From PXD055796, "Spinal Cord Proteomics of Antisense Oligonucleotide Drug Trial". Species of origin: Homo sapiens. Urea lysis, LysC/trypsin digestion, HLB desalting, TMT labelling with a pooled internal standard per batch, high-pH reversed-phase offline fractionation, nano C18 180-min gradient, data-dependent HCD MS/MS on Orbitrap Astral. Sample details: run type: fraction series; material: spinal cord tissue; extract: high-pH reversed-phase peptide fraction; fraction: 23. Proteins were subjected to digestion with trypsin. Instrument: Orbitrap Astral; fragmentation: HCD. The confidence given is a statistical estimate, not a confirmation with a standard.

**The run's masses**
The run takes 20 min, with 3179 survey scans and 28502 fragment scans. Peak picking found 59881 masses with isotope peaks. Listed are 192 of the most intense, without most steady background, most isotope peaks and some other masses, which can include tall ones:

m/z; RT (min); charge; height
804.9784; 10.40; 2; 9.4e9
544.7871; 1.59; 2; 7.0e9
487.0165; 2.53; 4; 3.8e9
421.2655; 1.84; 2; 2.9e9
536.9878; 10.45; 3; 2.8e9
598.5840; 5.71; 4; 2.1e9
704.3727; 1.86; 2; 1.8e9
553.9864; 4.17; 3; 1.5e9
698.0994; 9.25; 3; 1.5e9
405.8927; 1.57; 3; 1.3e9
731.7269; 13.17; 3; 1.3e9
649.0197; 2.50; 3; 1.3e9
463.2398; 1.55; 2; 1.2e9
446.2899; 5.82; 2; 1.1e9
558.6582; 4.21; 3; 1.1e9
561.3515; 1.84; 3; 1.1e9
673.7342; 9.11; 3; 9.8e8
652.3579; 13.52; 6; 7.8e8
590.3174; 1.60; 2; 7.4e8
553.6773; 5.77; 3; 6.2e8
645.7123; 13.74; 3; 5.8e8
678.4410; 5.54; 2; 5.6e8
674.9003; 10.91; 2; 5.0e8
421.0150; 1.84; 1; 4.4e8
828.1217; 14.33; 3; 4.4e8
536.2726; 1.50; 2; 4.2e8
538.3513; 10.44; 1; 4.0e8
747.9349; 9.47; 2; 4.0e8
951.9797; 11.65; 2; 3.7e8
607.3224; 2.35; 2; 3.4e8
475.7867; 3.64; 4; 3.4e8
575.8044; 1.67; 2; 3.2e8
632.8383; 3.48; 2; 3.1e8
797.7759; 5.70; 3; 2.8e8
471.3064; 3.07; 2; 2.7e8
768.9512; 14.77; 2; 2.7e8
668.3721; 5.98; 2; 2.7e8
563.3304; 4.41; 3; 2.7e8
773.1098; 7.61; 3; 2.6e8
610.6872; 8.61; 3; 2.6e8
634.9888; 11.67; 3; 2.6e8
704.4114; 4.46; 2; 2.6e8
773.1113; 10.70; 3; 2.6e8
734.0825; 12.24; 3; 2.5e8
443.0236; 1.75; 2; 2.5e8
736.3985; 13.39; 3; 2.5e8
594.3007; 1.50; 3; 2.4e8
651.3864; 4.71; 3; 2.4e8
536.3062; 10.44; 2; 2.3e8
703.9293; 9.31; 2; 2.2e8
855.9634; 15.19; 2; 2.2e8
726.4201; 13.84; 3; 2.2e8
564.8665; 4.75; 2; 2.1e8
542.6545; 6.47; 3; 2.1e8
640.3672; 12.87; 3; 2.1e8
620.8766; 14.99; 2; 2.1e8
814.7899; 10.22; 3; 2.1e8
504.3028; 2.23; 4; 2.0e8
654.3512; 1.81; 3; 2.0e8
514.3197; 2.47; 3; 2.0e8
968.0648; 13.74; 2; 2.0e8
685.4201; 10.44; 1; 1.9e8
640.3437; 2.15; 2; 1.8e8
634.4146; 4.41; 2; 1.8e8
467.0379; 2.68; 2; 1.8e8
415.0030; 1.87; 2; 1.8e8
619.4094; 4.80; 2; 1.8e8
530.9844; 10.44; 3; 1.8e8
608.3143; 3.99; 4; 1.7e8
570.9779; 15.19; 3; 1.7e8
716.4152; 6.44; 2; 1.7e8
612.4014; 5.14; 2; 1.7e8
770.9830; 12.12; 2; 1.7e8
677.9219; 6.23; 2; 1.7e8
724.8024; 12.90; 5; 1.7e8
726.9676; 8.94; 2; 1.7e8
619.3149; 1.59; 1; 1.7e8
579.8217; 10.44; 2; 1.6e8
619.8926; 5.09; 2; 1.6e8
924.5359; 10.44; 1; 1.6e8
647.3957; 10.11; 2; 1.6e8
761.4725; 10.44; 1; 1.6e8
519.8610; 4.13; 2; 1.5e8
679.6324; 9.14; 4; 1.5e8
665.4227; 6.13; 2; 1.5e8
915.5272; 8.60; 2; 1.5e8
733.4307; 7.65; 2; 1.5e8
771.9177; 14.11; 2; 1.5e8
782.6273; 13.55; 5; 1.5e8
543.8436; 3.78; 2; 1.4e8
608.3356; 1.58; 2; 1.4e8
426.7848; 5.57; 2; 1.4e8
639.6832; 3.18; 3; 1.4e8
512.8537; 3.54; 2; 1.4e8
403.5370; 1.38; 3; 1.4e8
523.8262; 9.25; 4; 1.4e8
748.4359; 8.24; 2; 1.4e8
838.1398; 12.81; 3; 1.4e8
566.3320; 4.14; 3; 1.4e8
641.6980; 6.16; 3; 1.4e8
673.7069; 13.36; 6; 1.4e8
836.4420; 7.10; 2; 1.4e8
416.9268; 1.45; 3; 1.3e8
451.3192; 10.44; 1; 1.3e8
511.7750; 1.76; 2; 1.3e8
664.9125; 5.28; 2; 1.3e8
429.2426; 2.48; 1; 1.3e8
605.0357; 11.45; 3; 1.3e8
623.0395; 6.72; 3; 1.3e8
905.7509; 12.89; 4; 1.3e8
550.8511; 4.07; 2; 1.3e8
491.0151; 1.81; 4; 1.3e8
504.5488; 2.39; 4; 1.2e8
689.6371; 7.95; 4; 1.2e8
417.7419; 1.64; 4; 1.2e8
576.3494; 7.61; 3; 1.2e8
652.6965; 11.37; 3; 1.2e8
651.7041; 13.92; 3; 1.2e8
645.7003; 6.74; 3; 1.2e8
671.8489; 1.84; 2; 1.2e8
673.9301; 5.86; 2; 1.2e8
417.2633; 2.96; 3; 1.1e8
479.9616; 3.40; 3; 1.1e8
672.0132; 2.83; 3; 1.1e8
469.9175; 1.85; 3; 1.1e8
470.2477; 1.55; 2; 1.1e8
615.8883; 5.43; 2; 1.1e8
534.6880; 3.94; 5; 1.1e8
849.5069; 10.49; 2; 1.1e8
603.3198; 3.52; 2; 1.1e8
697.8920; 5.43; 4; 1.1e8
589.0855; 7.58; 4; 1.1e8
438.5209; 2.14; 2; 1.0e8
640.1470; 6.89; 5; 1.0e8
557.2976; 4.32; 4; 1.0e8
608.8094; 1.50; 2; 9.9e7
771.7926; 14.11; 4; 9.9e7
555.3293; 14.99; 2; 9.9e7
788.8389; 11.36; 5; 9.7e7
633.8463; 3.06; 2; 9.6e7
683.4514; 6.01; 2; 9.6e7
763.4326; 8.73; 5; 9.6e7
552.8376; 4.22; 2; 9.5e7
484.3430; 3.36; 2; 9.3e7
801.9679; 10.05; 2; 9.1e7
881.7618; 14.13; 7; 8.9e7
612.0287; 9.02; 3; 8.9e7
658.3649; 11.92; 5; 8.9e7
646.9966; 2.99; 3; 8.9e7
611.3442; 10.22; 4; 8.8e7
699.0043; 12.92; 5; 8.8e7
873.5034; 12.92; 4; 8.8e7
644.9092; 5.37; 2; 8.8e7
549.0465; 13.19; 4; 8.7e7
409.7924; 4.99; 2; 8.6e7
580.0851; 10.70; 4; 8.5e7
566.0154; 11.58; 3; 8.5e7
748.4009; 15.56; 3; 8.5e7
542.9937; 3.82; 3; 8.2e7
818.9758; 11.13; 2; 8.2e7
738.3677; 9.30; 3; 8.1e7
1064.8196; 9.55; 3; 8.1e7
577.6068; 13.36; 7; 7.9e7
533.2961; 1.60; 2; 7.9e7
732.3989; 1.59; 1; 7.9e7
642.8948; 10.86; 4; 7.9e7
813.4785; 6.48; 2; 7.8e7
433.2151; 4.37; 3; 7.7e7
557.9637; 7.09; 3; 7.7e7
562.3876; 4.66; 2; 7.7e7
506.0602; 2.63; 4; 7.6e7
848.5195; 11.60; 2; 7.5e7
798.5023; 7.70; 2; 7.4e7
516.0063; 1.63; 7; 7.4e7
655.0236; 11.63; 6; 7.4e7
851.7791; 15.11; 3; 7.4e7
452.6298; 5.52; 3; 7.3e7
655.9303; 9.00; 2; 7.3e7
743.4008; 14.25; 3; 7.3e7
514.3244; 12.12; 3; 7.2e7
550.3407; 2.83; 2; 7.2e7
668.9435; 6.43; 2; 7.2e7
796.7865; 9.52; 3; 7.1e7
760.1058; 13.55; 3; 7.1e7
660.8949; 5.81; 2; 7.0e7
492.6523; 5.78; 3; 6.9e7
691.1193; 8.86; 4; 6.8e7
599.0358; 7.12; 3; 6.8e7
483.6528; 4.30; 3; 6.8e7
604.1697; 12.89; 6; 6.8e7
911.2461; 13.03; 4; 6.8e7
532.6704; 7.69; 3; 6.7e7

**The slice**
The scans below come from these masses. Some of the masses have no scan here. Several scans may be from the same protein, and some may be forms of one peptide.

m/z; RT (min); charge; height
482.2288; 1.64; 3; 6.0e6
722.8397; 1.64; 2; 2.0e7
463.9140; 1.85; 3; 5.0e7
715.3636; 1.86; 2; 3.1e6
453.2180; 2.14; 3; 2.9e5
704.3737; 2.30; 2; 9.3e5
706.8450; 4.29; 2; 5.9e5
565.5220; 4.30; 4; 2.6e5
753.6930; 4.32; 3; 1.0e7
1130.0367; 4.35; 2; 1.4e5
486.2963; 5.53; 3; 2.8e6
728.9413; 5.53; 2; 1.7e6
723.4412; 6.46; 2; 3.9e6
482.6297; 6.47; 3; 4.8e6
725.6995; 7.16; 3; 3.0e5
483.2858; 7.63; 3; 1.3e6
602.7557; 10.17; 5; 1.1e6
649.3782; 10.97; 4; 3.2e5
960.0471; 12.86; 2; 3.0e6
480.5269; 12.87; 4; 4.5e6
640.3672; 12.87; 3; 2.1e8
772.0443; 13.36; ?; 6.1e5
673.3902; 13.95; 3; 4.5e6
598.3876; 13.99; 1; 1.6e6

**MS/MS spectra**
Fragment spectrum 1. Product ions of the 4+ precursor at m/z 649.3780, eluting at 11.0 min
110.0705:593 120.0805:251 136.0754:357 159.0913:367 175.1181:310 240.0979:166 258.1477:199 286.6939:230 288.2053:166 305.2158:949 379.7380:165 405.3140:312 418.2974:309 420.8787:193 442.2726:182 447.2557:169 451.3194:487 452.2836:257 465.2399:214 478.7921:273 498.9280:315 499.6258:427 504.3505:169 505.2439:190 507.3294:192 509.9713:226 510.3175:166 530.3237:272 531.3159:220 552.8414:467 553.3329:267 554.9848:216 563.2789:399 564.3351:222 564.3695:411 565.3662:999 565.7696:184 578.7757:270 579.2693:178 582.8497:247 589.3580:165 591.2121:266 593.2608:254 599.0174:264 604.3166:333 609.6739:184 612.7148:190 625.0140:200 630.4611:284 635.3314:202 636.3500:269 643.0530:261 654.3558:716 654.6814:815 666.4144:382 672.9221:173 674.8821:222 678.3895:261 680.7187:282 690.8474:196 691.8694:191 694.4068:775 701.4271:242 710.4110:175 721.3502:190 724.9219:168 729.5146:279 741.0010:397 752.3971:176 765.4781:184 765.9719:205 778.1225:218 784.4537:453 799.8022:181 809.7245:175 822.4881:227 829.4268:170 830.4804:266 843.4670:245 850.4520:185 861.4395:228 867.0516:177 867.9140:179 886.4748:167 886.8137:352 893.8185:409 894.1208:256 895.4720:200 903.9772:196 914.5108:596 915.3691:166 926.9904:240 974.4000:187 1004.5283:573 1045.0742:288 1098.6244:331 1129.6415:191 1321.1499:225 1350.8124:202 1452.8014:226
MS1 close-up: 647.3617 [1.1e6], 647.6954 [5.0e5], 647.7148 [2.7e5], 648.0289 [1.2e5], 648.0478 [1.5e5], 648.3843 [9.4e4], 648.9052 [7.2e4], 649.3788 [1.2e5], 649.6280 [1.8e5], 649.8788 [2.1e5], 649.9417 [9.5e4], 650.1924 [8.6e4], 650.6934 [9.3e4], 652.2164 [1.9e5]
Annotated peaks: y1 (175.1181), y2 (288.2053), y7 (843.4670), y8 (914.5108), y10 (1098.6244), y11++ (765.9719), b1 (452.2836), b2 (565.3662), b3 (694.4068), b8++ (784.4537), a3 (666.4144), imm(F) (120.0805), tag ion (305.2158)
Peptide: (+304.21)-FLEQQNK(+304.21)ALAAELNQLR, probability 99%
From: Glial fibrillary acidic protein (GFAP, P14136)

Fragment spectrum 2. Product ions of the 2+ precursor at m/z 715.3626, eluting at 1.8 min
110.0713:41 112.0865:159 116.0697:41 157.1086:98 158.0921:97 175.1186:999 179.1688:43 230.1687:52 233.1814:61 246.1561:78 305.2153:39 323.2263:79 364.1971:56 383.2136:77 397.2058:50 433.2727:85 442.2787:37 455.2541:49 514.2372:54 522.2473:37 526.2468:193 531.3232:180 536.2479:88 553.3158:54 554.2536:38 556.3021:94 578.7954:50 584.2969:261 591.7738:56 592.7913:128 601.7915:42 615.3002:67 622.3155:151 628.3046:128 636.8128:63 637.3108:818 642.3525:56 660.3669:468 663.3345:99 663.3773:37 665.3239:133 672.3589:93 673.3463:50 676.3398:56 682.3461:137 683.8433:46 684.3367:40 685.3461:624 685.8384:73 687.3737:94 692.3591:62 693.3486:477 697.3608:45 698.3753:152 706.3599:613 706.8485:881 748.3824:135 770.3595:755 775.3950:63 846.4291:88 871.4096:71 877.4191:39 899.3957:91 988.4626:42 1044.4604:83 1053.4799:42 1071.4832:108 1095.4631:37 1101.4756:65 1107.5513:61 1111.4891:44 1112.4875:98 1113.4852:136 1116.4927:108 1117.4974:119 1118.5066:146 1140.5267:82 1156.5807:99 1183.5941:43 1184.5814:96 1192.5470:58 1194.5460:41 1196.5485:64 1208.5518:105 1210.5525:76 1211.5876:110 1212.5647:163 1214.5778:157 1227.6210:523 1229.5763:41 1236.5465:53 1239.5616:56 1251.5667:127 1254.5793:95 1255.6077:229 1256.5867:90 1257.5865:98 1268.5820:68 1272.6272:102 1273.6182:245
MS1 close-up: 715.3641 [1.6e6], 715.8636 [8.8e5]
Annotated peaks: y1 (175.1186), y2 (246.1561), y5 (531.3232), y6 (660.3669), y7 (775.3950), y8 (846.4291), b1 (433.2727), b2 (584.2969), b4 (770.3595), b5 (899.3957), b7 (1071.4832), b8 (1184.5814), b9 (1255.6077), y1-H2O (157.1086), y1-NH3 (158.0921), y4-H2O (442.2787), y6-H2O (642.3525), b7-H2O (1053.4799), a2 (556.3021), a5 (871.4096), a8 (1156.5807), a9 (1227.6210), precursor-H2O++ (706.3599), precursor-NH3++ (706.8485), imm(R-NH3) (112.0865), tag ion (305.2153)
Peptide: (+304.21)-QEADEATLAR plus a sodium ion in place of a proton (+21.982 Da), site not determined, probability 90%
From: Glial fibrillary acidic protein (GFAP, P14136)

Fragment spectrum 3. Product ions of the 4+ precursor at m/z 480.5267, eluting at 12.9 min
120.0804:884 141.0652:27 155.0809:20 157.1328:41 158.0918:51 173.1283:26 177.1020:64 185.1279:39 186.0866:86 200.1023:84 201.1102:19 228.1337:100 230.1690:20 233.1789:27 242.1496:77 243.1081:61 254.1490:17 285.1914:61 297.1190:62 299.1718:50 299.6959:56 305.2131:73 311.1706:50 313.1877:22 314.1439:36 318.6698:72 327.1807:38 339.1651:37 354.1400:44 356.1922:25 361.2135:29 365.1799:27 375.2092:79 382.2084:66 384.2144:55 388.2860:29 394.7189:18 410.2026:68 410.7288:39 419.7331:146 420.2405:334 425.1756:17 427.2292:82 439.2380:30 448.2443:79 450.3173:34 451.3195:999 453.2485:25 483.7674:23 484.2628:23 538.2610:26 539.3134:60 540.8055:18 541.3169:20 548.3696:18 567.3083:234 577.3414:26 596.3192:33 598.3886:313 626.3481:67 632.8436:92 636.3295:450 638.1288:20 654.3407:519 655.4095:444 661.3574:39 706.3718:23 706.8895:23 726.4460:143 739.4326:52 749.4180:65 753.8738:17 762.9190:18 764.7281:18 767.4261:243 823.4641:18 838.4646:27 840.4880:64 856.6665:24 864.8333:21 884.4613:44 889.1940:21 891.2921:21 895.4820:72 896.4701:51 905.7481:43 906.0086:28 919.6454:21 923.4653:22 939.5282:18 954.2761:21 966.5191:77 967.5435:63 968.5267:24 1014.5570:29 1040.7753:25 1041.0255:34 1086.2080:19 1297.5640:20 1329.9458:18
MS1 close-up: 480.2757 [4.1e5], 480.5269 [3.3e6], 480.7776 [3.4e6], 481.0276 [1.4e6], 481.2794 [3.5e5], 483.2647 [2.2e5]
Annotated peaks: y1 (451.3195), y2 (598.3886), y2++ (299.6959), y3 (655.4095), y4 (726.4460), y5 (840.4880), y8++ (541.3169), b1 (420.2405), b2 (567.3083), b3 (654.3407), b4 (767.4261), b5 (838.4646), b6 (895.4820), b7 (966.5191), y5-NH3 (823.4641), b3-H2O (636.3295), b4-H2O (749.4180), a2 (539.3134), a3 (626.3481), a4 (739.4326), internal-LA-CO (157.1328), internal-NA-CO (158.0918), internal-LA (185.1279), internal-NA (186.0866), internal-AGA (200.1023), internal-LN (228.1337), internal-LAG (242.1496), internal-NAG (243.1081), internal-ALN (299.1718), internal-LAGA (313.1877), internal-GALN (356.1922), imm(F) (120.0804), tag ion (305.2131)
Peptide: (+304.21)-DFSLAGALNAGFK(+304.21), probability 99%
From: Glial fibrillary acidic protein (GFAP, P14136)

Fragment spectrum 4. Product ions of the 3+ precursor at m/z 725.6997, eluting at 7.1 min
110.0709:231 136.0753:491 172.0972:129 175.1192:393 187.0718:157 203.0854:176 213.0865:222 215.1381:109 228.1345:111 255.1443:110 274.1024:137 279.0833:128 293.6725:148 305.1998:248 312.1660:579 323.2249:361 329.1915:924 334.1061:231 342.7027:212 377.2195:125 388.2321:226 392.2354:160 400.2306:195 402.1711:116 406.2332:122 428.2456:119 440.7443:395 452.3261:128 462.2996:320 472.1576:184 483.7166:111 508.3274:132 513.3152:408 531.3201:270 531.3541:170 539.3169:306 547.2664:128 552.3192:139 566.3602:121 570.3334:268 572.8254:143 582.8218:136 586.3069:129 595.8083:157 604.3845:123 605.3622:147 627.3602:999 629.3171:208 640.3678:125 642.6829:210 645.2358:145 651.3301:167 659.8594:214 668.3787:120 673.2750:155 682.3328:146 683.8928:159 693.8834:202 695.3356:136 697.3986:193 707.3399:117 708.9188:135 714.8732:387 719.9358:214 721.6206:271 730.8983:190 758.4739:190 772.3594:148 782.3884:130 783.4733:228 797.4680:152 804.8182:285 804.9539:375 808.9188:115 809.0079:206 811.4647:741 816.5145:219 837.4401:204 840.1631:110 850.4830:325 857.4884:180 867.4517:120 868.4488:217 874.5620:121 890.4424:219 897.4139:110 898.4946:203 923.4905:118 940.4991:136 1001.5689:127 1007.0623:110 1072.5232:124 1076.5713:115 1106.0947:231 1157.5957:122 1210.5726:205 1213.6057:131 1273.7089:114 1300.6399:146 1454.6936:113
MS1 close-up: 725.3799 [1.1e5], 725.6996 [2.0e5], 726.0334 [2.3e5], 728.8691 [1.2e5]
Annotated peaks: y1 (175.1192), y3 (329.1915), y4 (400.2306), y5 (513.3152), y6 (570.3334), y7 (627.3602), b1 (462.2996), b4 (811.4647), b4++ (406.2332), b5 (898.4946), b8++ (586.3069), y3-NH3 (312.1660), y10-CH4SO (940.4991), y13-CH4SO (1213.6057), y14-CH4SO (1300.6399), b2-H2O (531.3201), b5-H2O++ (440.7443), a4 (783.4733), internal-GGL (228.1345), internal-SGE (274.1024), imm(Y) (136.0753)
Peptide: (+304.21)-R(+0.98)SYVSSGEMM(+15.99)VGGLAPGR, probability 50% or (+304.21)-R(+0.98)SYVSSGEM(+15.99)MVGGLAPGR, probability 35%
From: Glial fibrillary acidic protein (GFAP, P14136)

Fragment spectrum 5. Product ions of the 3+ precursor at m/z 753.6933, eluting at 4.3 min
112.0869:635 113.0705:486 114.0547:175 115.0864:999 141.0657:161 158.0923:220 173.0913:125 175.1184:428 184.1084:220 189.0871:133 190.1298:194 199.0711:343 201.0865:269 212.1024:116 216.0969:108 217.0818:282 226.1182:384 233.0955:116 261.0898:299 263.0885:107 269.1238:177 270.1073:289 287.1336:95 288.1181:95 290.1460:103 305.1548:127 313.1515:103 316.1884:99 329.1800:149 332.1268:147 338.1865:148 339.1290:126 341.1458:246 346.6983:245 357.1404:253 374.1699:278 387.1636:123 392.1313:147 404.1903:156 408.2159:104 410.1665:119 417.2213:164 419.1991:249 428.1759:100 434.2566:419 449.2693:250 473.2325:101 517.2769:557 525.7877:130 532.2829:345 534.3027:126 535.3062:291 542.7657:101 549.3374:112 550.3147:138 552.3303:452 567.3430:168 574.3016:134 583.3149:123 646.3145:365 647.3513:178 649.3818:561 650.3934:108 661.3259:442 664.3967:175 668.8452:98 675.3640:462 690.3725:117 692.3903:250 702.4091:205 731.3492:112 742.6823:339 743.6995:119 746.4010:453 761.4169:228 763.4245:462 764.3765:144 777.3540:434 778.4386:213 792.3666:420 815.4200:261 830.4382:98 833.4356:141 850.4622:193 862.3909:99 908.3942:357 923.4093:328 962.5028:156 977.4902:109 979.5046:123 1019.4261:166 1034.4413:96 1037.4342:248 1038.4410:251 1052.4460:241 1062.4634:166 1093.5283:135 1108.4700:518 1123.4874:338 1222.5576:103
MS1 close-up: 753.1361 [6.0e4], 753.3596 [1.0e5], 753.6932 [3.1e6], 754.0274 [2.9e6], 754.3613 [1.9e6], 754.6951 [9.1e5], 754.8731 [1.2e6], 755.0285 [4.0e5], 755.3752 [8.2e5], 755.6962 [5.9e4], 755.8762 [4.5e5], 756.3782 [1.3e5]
Annotated peaks: y1 (175.1184), y2 (290.1460), y3 (404.1903), y4 (517.2769), y5 (646.3145), y6 (777.3540), b1 (434.2566), b2 (535.3062), b3 (692.3903), b3++ (346.6983), b4 (763.4245), b5 (850.4622), b6 (979.5046), y1-NH3 (158.0923), y3-NH3 (387.1636), b3-NH3 (675.3640), b3-NH3++ (338.1865), b4-NH3 (746.4010), b5-NH3 (833.4356), b5-NH3++ (417.2213), a3 (664.3967), internal-ASE-H2O (270.1073), internal-ASE (288.1181), imm(R-NH3) (112.0869)
Peptide: (+304.21)-ETR(+0.98)ASERAEM(+15.99)MELNDR, probability 85%
From: Glial fibrillary acidic protein (GFAP, P14136)

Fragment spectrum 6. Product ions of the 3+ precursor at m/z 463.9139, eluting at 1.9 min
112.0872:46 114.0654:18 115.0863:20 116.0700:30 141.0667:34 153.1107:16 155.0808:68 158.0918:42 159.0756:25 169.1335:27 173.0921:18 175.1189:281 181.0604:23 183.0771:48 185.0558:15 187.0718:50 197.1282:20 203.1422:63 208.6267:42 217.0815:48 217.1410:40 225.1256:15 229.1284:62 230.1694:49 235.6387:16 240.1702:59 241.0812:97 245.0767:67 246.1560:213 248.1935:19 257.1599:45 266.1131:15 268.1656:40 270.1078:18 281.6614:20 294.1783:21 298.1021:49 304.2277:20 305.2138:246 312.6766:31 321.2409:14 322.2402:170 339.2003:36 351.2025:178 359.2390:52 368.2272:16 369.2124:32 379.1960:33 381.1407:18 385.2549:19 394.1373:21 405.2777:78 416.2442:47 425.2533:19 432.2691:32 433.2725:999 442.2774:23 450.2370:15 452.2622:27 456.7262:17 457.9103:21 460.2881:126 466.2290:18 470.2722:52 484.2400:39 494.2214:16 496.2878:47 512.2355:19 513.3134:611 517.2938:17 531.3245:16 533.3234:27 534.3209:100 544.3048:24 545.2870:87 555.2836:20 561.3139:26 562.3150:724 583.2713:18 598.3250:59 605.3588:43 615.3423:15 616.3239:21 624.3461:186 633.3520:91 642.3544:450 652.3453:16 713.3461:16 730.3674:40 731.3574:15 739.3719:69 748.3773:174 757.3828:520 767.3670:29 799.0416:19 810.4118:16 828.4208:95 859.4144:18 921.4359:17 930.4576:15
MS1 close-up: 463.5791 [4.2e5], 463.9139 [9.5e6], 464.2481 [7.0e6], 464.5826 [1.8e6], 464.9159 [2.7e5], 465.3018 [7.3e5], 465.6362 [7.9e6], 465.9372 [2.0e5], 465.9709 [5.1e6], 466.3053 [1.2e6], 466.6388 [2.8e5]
Against scan 2, the neutral mass is about 39.99 Da lighter. The peaks in common include that scan's b1, y1 and y2.
Annotated peaks: y1 (175.1189), y2 (246.1560), y3 (359.2390), y4 (442.2774), y5 (513.3134), y5++ (257.1599), y6 (642.3544), y7 (757.3828), y7++ (379.1960), y8 (828.4208), b1 (433.2725), b2 (562.3150), b3 (633.3520), b4 (748.3773), y1-NH3 (158.0918), y2-NH3 (229.1284), y4-NH3 (425.2533), y5-NH3 (496.2878), y6-H2O (624.3461), y6-H2O++ (312.6766), y7-H2O (739.3719), y8-H2O (810.4118), b2-H2O (544.3048), b2-NH3 (545.2870), b3-H2O (615.3423), b3-NH3 (616.3239), b4-H2O (730.3674), b4-NH3 (731.3574), b5-H2O (859.4144), a1 (405.2777), a2 (534.3209), a3 (605.3588), precursor-H2O+++ (457.9103), internal-AT(-18.01) (155.0808), internal-AD-CO (159.0756), internal-T(-18.01)L-CO (169.1335), internal-AD (187.0718), internal-T(-18.01)L (197.1282), internal-DE-CO (217.0815), internal-DE (245.0767), internal-AT(-18.01)L (268.1656), internal-AT(-18.01)LA (339.2003), imm(R-NH3) (112.0872), tag ion (305.2138)
Peptide: (+304.21)-QEADEAT(-18.01)LAR, probability 75%
From: Glial fibrillary acidic protein (GFAP, P14136), if the peptide is right

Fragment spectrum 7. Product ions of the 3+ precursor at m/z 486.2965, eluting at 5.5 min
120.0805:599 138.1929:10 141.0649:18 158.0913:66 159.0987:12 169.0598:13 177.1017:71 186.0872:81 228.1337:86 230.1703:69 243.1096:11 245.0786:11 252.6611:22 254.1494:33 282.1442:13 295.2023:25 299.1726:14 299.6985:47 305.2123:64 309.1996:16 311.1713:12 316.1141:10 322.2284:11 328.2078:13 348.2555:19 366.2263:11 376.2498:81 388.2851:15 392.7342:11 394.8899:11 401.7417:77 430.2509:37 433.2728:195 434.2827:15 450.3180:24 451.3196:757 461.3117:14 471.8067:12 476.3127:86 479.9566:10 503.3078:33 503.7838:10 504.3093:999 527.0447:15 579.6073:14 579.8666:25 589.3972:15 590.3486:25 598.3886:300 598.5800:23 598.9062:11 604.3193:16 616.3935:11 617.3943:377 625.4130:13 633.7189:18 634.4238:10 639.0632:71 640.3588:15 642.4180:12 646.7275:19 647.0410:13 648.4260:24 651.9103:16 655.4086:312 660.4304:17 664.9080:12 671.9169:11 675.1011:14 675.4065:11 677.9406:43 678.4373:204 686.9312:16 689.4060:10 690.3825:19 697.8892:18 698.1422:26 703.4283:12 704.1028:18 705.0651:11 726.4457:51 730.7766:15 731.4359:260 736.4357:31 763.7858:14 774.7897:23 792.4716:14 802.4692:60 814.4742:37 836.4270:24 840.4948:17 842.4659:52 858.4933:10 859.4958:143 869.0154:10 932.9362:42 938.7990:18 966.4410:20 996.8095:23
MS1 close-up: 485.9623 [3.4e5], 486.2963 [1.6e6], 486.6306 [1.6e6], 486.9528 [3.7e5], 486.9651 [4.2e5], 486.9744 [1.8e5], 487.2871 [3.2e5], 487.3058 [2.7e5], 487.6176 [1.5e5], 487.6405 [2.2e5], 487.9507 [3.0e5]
Relative to scan 3, the neutral mass is about 462.21 Da lighter. The peaks in common include scan 3's y1, y2, y2++, y3, y4 and y5. Moved by the same mass: scan 3's b5 to 376.2498 (b1 here), b6 to 433.2728 (b2 here), b7 to 504.3093 (b3 here).
Annotated peaks: y1 (451.3196), y2 (598.3886), y2++ (299.6985), y3 (655.4086), y3++ (328.2078), y4 (726.4457), y5 (840.4948), b1 (376.2498), b2 (433.2728), b3 (504.3093), b4 (617.3943), b5 (731.4359), b6 (802.4692), b7 (859.4958), b7-NH3 (842.4659), a1 (348.2555), a3 (476.3127), a4 (589.3972), internal-NA-CO (158.0913), internal-NA (186.0872), internal-LN (228.1337), internal-NAG (243.1096), internal-ALN (299.1726), imm(F) (120.0805), tag ion (305.2123)
Peptide: (+304.21)-AGALNAGFK(+304.21), probability 99%
From: Glial fibrillary acidic protein (GFAP, P14136)

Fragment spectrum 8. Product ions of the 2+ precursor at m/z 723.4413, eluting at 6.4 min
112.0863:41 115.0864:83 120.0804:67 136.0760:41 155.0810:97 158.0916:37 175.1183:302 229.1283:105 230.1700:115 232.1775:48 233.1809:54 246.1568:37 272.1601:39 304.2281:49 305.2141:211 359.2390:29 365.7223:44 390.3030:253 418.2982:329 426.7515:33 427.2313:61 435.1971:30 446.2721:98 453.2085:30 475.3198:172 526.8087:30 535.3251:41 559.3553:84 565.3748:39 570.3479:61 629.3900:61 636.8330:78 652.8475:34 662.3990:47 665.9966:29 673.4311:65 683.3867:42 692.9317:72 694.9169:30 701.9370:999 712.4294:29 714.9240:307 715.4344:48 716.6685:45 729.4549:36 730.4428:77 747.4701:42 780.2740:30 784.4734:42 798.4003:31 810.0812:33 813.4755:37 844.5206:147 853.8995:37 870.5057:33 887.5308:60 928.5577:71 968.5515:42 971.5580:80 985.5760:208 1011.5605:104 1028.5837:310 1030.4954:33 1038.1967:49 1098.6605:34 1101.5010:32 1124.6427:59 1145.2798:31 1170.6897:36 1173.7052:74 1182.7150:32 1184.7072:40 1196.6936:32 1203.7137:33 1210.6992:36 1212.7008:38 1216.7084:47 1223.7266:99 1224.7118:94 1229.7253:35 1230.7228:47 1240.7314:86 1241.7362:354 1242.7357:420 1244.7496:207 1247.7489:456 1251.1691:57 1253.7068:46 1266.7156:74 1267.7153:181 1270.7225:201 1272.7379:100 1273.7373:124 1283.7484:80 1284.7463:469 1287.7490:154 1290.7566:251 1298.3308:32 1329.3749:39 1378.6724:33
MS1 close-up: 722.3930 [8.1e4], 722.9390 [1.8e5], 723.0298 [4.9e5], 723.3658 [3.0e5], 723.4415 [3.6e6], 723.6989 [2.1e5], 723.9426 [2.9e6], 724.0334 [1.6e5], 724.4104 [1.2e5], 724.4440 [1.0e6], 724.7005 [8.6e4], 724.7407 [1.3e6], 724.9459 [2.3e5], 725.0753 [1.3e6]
Annotated peaks: y1 (175.1183), y2 (246.1568), y3 (359.2390), y4 (446.2721), y5 (559.3553), y9 (971.5580), y10 (1028.5837), b1 (418.2982), b2 (475.3198), b4 (629.3900), b5 (730.4428), b6 (887.5308), y1-NH3 (158.0916), y2-NH3 (229.1283), y10-NH3 (1011.5605), b5-H2O (712.4294), b6-NH3 (870.5057), b8-H2O++ (535.3251), b9-H2O (1182.7150), a1 (390.3030), precursor-NH3++ (714.9240), internal-SLA (272.1601), imm(R-NH3) (112.0863), tag ion (305.2141)
Peptide: (+304.21)-LGPGTR(+0.98)LSLAR, probability 90%
From: Glial fibrillary acidic protein (GFAP, P14136)

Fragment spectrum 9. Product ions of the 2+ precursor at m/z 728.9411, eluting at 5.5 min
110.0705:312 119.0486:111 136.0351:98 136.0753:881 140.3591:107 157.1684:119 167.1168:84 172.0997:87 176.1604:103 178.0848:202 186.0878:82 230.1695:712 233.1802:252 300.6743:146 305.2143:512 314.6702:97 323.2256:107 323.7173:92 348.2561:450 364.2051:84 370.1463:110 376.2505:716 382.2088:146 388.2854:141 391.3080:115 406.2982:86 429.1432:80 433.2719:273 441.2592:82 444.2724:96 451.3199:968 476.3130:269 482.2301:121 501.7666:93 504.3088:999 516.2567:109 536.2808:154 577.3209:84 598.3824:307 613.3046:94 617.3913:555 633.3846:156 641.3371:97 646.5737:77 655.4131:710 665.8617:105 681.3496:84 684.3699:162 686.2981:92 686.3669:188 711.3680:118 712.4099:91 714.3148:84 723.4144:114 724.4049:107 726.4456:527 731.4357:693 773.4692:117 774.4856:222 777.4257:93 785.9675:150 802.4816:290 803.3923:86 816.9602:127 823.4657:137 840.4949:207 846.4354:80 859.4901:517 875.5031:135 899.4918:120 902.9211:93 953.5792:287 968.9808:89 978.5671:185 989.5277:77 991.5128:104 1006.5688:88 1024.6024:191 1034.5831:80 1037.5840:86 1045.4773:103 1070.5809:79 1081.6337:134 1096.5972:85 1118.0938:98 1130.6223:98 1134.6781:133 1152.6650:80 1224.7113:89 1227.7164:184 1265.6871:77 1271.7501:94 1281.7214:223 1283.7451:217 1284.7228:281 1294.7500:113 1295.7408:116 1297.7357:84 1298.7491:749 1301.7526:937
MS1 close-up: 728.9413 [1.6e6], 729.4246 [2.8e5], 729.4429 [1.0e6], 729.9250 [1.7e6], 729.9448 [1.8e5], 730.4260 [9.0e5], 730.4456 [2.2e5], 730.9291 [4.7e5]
The same neutral mass as scan 7, in a different charge state and at about the same time. The peaks in common include that scan's b5, b6, b7, y1, y2, y3, y4 and y5.
Annotated peaks: y1 (451.3199), y2 (598.3824), y3 (655.4131), y4 (726.4456), y5 (840.4949), y6 (953.5792), y7 (1024.6024), y8 (1081.6337), b1 (376.2505), b2 (433.2719), b3 (504.3088), b4 (617.3913), b5 (731.4357), b6 (802.4816), b7 (859.4901), b8 (1006.5688), y5-NH3 (823.4657), b8-NH3 (989.5277), a1 (348.2561), a3 (476.3130), a8 (978.5671), tag ion (305.2143)
Peptide: (+304.21)-AGALNAGFK(+304.21), probability 99%
From: Glial fibrillary acidic protein (GFAP, P14136)

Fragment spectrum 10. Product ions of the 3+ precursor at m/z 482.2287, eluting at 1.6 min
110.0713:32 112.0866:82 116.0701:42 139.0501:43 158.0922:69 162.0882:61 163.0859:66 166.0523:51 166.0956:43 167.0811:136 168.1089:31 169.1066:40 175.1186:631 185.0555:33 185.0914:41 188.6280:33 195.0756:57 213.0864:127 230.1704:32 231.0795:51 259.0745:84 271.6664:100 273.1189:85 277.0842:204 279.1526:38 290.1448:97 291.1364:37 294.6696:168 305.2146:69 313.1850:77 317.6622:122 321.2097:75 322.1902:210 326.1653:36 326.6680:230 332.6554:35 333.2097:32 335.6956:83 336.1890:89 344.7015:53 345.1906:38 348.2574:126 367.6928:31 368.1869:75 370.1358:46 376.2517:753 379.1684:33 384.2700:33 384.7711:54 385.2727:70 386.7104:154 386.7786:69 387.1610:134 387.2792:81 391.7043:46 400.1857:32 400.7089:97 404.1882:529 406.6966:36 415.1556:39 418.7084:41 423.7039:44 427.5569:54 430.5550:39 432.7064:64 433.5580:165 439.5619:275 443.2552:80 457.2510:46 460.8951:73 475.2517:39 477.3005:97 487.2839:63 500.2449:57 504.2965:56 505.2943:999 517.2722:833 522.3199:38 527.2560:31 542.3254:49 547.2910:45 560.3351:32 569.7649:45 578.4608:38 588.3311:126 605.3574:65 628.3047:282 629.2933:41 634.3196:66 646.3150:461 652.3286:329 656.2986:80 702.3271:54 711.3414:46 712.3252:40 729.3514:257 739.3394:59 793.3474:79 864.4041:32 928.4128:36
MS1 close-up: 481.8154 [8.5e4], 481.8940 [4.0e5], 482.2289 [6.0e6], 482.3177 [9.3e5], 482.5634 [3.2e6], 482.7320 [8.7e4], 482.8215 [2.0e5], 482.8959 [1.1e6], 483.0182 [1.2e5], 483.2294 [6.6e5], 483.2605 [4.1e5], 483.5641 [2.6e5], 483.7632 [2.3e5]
Relative to scan 5, the neutral mass is about 814.39 Da lighter. Shared peaks include that scan's y1, y2, y3, y4 and y5.
Annotated peaks: y1 (175.1186), y2 (290.1448), y3 (404.1882), y4 (517.2722), y5 (646.3150), y6 (793.3474), b1 (376.2517), b2 (505.2943), b3 (652.3286), b5 (928.4128), y1-NH3 (158.0922), y2-NH3 (273.1189), y3-NH3 (387.1610), y4-NH3 (500.2449), y5-H2O (628.3047), y5-NH3 (629.2933), y6-CH4SO (729.3514), b2-H2O (487.2839), b3-CH4SO (588.3311), b3-H2O (634.3196), b5-CH4SO (864.4041), a1 (348.2574), a2 (477.3005), precursor-CH4SO+++ (460.8951), internal-EM(+15.99)-H2O (259.0745), internal-EM(+15.99) (277.0842), imm(R-NH3) (112.0866), tag ion (305.2146)
Peptide: (+304.21)-AEM(+15.99)M(+15.99)ELNDR, probability 99%
From: Glial fibrillary acidic protein (GFAP, P14136)

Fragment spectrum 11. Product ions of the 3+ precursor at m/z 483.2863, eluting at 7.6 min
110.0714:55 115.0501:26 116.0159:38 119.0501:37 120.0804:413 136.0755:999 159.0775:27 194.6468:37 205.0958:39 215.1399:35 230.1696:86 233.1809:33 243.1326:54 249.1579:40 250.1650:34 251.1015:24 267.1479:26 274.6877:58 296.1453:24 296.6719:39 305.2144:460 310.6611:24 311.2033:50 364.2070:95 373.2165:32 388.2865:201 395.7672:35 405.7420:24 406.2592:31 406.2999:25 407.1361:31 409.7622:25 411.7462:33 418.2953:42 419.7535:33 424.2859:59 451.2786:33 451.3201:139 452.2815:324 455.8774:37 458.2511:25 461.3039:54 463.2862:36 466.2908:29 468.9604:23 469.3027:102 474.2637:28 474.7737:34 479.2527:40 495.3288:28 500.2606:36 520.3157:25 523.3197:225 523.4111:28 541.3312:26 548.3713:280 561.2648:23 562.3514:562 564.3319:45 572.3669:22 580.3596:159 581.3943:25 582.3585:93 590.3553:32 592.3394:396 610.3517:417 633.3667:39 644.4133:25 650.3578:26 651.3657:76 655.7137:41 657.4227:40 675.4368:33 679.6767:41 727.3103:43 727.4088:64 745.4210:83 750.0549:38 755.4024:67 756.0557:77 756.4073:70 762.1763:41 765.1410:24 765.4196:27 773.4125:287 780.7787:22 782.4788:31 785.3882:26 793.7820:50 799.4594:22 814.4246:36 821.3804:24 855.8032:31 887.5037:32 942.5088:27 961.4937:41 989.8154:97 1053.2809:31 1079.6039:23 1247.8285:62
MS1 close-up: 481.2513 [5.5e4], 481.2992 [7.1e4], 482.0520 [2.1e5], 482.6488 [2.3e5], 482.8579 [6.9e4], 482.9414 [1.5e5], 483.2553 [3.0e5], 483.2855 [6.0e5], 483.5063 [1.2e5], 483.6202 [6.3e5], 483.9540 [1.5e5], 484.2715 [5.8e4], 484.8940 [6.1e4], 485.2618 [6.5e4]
Annotated peaks: y1 (451.3201), y2 (562.3514), y3 (675.4368), y4++ (419.7535), b1 (452.2815), b2 (523.3197), b3 (610.3517), b4 (773.4125), y3-H2O (657.4227), b3-H2O (592.3394), b4-H2O (755.4024), a1 (424.2859), a2 (495.3288), a3 (582.3585), a4 (745.4210), internal-AS (159.0775), internal-SY (251.1015), imm(F) (120.0804), imm(Y) (136.0755), tag ion (305.2144)
Peptide: (+304.21)-FASYIE(-18.01)K(+304.21), probability 80%
From: Glial fibrillary acidic protein (GFAP, P14136), if the peptide is right

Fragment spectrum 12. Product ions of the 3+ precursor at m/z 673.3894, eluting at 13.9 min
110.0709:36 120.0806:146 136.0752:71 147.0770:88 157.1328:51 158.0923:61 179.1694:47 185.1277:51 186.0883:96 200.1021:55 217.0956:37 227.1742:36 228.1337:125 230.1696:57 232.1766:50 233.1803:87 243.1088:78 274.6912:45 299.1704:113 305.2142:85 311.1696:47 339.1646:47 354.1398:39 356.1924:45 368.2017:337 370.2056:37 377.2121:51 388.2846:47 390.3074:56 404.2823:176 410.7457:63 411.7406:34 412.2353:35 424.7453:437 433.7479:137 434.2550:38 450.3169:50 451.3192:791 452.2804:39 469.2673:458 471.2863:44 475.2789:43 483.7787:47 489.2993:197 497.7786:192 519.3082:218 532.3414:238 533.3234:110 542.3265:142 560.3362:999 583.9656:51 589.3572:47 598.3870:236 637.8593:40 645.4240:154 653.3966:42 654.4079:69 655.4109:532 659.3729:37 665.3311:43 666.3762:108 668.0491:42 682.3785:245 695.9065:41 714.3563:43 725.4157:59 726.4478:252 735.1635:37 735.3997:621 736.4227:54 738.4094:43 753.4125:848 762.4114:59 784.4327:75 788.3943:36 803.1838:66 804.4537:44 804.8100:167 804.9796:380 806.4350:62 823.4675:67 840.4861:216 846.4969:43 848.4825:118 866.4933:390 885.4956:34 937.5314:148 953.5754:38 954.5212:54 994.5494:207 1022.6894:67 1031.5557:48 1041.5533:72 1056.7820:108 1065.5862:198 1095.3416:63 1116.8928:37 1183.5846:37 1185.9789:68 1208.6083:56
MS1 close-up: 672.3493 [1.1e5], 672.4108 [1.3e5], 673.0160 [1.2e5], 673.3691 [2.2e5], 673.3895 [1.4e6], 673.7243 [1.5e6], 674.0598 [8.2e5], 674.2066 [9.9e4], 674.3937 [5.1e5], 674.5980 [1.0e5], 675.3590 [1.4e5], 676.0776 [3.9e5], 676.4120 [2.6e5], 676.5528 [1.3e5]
Compared with scan 3, this peptide measures about 99.07 Da heavier. The peaks in common include that scan's y1, y2, y3, y4 and y5. Shifted by that mass: scan 3's b1 to 519.3082 (b2 here), b2 to 666.3762 (b3 here), b3 to 753.4125 (b4 here), b4 to 866.4933 (b5 here), b5 to 937.5314 (b6 here).
Annotated peaks: y1 (451.3192), y2 (598.3870), y3 (655.4109), y4 (726.4478), y5 (840.4861), y6 (953.5754), b1 (404.2823), b2 (519.3082), b3 (666.3762), b4 (753.4125), b5 (866.4933), b6 (937.5314), b7 (994.5494), b8 (1065.5862), y5-NH3 (823.4675), y5-NH3++ (412.2353), b4-H2O (735.3997), b5-H2O (848.4825), a4 (725.4157), internal-LA-CO (157.1328), internal-NA-CO (158.0923), internal-LA (185.1277), internal-NA (186.0883), internal-AGA (200.1021), internal-LN (228.1337), internal-NAG (243.1088), internal-ALN (299.1704), internal-GALN (356.1924), internal-ALNA (370.2056), imm(F) (120.0806), tag ion (305.2142)
Peptide: (+304.21)-VDFSLAGALNAGFK(+304.21), probability 99%
From: Glial fibrillary acidic protein (GFAP, P14136)

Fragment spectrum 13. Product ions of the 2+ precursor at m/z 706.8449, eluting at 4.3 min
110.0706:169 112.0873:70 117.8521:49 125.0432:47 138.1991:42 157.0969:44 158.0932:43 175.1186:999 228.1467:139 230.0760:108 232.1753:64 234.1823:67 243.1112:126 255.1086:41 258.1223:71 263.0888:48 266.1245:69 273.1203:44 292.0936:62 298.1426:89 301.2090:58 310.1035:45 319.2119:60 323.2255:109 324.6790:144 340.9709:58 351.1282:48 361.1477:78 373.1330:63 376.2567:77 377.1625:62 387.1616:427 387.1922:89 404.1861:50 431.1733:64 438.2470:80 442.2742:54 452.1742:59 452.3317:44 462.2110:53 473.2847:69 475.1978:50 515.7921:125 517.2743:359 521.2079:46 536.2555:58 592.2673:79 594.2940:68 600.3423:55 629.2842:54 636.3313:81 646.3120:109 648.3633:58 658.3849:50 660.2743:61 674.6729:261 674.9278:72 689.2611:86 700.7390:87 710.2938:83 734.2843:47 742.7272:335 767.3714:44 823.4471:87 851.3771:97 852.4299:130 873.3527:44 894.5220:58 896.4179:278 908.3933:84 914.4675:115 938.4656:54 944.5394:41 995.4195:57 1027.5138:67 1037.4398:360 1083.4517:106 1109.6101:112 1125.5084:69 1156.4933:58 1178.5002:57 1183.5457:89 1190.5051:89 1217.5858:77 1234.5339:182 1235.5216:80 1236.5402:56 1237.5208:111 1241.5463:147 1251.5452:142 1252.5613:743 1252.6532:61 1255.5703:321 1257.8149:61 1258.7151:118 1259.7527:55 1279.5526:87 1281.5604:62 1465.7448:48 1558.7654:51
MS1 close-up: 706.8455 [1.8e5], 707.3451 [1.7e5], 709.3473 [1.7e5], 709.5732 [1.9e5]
Against scan 10, this peptide measures about 31.99 Da lighter. Shared peaks include that scan's b1, y1, y3, y4 and y5. Moved by the same mass: scan 10's b5 to 896.4179.
Annotated peaks: y1 (175.1186), y3 (404.1861), y4 (517.2743), y5 (646.3120), y7 (908.3933), y8 (1037.4398), b1 (376.2567), b3 (636.3313), b4 (767.3714), b5 (896.4179), y1-NH3 (158.0932), y2-NH3 (273.1203), y3-NH3 (387.1616), y5-NH3 (629.2842), imm(R-NH3) (112.0873)
Peptide: (+304.21)-AEMMELNDR, probability 99%
From: Glial fibrillary acidic protein (GFAP, P14136)

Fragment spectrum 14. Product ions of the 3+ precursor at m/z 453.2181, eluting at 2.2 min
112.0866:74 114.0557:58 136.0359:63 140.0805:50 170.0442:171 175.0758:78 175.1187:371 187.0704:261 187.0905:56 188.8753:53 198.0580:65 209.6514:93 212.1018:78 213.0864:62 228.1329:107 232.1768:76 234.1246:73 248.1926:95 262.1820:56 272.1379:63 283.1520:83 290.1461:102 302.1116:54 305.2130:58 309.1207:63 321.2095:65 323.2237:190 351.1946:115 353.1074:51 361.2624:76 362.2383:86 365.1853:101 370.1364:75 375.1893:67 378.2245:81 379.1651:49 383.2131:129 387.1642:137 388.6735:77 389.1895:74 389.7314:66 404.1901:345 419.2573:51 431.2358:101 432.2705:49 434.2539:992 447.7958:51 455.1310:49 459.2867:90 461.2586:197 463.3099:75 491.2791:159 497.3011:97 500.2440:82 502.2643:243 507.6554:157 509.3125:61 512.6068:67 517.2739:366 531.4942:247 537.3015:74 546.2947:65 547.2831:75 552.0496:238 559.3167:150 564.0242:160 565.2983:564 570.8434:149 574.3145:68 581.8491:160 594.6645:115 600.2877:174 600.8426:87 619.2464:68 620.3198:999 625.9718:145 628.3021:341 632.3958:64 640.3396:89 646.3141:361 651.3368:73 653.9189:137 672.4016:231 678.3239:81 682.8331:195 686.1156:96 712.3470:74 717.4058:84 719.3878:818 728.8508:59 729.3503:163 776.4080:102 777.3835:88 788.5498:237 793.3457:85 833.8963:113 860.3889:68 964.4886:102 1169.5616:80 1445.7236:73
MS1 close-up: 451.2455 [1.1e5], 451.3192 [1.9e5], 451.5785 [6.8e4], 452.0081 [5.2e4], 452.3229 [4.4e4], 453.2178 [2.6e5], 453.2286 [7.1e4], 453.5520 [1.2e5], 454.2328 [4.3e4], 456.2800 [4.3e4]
Against scan 10, this peptide measures about 87.03 Da lighter. Shared peaks include scan 10's y1, y2, y3, y4, y5 and y6. Moved by the same mass: that scan's b3 to 565.2983 (b2 here).
Annotated peaks: y1 (175.1187), y2 (290.1461), y3 (404.1901), y4 (517.2739), y5 (646.3141), y6 (793.3457), b1 (434.2539), b2 (565.2983), y2-H2O (272.1379), y3-NH3 (387.1642), y4-NH3 (500.2440), y5-H2O (628.3021), y6-CH4SO (729.3503), y6-NH3++ (388.6735), y7-CH4SO (860.3889), b2-H2O (547.2831), a2 (537.3015), imm(R-NH3) (112.0866), tag ion (305.2130)
Peptide: (+304.21)-EMM(+15.99)ELNDR, probability 99%
From: Glial fibrillary acidic protein (GFAP, P14136)

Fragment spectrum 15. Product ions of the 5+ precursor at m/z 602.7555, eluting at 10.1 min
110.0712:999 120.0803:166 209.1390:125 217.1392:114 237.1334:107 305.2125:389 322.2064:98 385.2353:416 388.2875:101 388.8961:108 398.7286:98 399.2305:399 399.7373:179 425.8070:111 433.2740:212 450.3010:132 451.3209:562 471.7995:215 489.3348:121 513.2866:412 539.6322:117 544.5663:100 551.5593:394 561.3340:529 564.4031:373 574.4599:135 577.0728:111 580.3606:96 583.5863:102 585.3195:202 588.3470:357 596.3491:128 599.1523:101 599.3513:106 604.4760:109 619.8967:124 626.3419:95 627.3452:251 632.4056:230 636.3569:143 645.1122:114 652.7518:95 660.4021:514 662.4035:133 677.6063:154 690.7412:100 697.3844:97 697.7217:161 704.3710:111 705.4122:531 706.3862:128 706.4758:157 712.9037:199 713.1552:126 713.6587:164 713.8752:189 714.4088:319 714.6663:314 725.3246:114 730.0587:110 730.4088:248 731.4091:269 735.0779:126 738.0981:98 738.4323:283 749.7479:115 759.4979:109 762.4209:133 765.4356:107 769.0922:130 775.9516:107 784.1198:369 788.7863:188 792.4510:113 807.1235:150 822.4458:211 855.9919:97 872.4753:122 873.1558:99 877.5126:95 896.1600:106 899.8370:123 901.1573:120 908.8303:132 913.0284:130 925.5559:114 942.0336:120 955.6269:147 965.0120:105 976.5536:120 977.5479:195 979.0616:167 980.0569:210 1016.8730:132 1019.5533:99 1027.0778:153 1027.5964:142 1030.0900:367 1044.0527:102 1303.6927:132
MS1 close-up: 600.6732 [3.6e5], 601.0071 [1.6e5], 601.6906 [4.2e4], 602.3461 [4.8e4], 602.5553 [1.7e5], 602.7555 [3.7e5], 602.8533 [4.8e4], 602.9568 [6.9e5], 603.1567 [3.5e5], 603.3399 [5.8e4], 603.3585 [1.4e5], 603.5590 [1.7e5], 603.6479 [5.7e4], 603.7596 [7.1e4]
Annotated peaks: y1 (451.3209), y2 (564.4031), y4 (706.4758), y13+++ (662.4035), y14+++ (705.4122), y15+++ (738.4323), y16+++ (784.1198), b1 (433.2740), b2 (561.3340), b3 (660.4021), b4++ (399.2305), b6++ (513.2866), b8++ (627.3452), b13+++ (697.3844), b14+++ (735.0779), b16+++ (792.4510), a3 (632.4056), precursor-H2O^5 (599.1523), precursor-NH3^5 (599.3513), imm(H) (110.0712), tag ion (305.2125), b13+++ 13C (697.7217)
Peptide: (+304.21)-QQVHVELDVAK(+304.21)PDLTAALK(+304.21) and a sodium ion in place of a proton (+21.982 Da), position not fixed by the fragments, probability 90%
From: Glial fibrillary acidic protein (GFAP, P14136)

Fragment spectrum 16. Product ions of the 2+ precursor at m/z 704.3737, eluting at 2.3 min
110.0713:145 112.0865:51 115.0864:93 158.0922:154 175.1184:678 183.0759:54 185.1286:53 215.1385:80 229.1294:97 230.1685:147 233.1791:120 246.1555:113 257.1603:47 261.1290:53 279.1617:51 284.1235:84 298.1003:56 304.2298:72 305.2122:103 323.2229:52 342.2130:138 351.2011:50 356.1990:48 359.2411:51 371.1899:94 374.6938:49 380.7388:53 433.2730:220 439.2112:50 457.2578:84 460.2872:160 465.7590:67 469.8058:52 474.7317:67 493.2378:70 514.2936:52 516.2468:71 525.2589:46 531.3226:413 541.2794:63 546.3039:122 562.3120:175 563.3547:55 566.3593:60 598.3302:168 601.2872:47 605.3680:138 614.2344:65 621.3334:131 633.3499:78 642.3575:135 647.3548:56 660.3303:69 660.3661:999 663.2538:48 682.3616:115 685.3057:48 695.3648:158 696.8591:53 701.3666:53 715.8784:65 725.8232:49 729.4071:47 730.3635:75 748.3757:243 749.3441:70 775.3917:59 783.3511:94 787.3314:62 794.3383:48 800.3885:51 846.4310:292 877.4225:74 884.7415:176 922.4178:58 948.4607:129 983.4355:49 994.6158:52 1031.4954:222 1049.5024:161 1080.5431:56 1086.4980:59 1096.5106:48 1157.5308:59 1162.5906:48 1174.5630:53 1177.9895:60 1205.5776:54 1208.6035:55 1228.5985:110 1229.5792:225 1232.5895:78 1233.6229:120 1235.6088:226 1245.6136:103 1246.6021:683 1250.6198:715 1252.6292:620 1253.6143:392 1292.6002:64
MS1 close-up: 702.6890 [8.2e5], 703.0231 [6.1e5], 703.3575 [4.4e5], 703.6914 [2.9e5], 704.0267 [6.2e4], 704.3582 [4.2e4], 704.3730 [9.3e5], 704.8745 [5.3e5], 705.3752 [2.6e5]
Against scan 2, this peptide measures about 21.98 Da lighter. The peaks in common include scan 2's b1, y1, y2, y5, y6, y7 and y8. Shifted by that mass: scan 2's b2 to 562.3120, b4 to 748.3757, b5 to 877.4225, b7 to 1049.5024, b8 to 1162.5906.
Annotated peaks: y1 (175.1184), y2 (246.1555), y3 (359.2411), y4 (460.2872), y5 (531.3226), y6 (660.3661), y7 (775.3917), y8 (846.4310), b1 (433.2730), b2 (562.3120), b3 (633.3499), b4 (748.3757), b5 (877.4225), b6 (948.4607), b7 (1049.5024), b8 (1162.5906), b9 (1233.6229), y1-NH3 (158.0922), y2-NH3 (229.1294), y3-NH3 (342.2130), y5-NH3 (514.2936), y5-H2O++ (257.1603), y6-H2O (642.3575), b4-H2O (730.3635), b7-H2O (1031.4954), precursor-H2O++ (695.3648), internal-LA (185.1286), internal-TL (215.1385), imm(R-NH3) (112.0865), tag ion (305.2122)
Peptide: (+304.21)-QEADEATLAR, probability 99%
From: Glial fibrillary acidic protein (GFAP, P14136)

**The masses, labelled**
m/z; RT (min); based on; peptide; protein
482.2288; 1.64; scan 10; (+304.21)-AEM(+15.99)M(+15.99)ELNDR; GFAP
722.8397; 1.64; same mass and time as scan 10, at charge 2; (+304.21)-AEM(+15.99)M(+15.99)ELNDR; GFAP
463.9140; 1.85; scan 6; (+304.21)-QEADEAT(-18.01)LAR (uncertain); GFAP, if the peptide is right
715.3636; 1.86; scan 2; (+304.21)-QEADEATLAR plus a sodium ion in place of a proton (+21.982 Da), site not determined; GFAP
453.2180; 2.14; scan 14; (+304.21)-EMM(+15.99)ELNDR; GFAP
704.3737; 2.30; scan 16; (+304.21)-QEADEATLAR; GFAP
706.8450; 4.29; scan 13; (+304.21)-AEMMELNDR; GFAP
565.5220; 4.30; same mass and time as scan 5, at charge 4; (+304.21)-ETR(+0.98)ASERAEM(+15.99)MELNDR; GFAP
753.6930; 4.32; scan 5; (+304.21)-ETR(+0.98)ASERAEM(+15.99)MELNDR; GFAP
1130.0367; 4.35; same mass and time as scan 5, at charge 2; (+304.21)-ETR(+0.98)ASERAEM(+15.99)MELNDR; GFAP
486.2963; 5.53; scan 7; (+304.21)-AGALNAGFK(+304.21); GFAP
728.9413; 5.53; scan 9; (+304.21)-AGALNAGFK(+304.21); GFAP
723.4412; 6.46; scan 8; (+304.21)-LGPGTR(+0.98)LSLAR; GFAP
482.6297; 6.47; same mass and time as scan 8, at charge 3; (+304.21)-LGPGTR(+0.98)LSLAR; GFAP
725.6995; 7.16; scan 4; (+304.21)-R(+0.98)SYVSSGEMM(+15.99)VGGLAPGR (site uncertain); GFAP
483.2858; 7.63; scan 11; (+304.21)-FASYIE(-18.01)K(+304.21) (uncertain); GFAP, if the peptide is right
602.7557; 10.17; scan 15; (+304.21)-QQVHVELDVAK(+304.21)PDLTAALK(+304.21), carrying a sodium ion in place of a proton (+21.982 Da) at an undetermined site; GFAP
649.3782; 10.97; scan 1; (+304.21)-FLEQQNK(+304.21)ALAAELNQLR; GFAP
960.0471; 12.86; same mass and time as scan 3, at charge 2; (+304.21)-DFSLAGALNAGFK(+304.21); GFAP
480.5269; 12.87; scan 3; (+304.21)-DFSLAGALNAGFK(+304.21); GFAP
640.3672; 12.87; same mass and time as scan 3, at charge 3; (+304.21)-DFSLAGALNAGFK(+304.21); GFAP
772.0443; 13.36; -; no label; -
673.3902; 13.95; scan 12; (+304.21)-VDFSLAGALNAGFK(+304.21); GFAP
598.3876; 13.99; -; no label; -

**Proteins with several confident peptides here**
- Scans 1, 2, 3, 4, 5, 7, 8, 9, 10, 12, 13, 14, 15 and 16: 11 peptides of Glial fibrillary acidic protein (GFAP, P14136). These scans cover residues 12-29, 31-41, 50-79, 89-105, 174-183 and 218-236 of its 432 residues. Scans 6 and 11 may belong here too.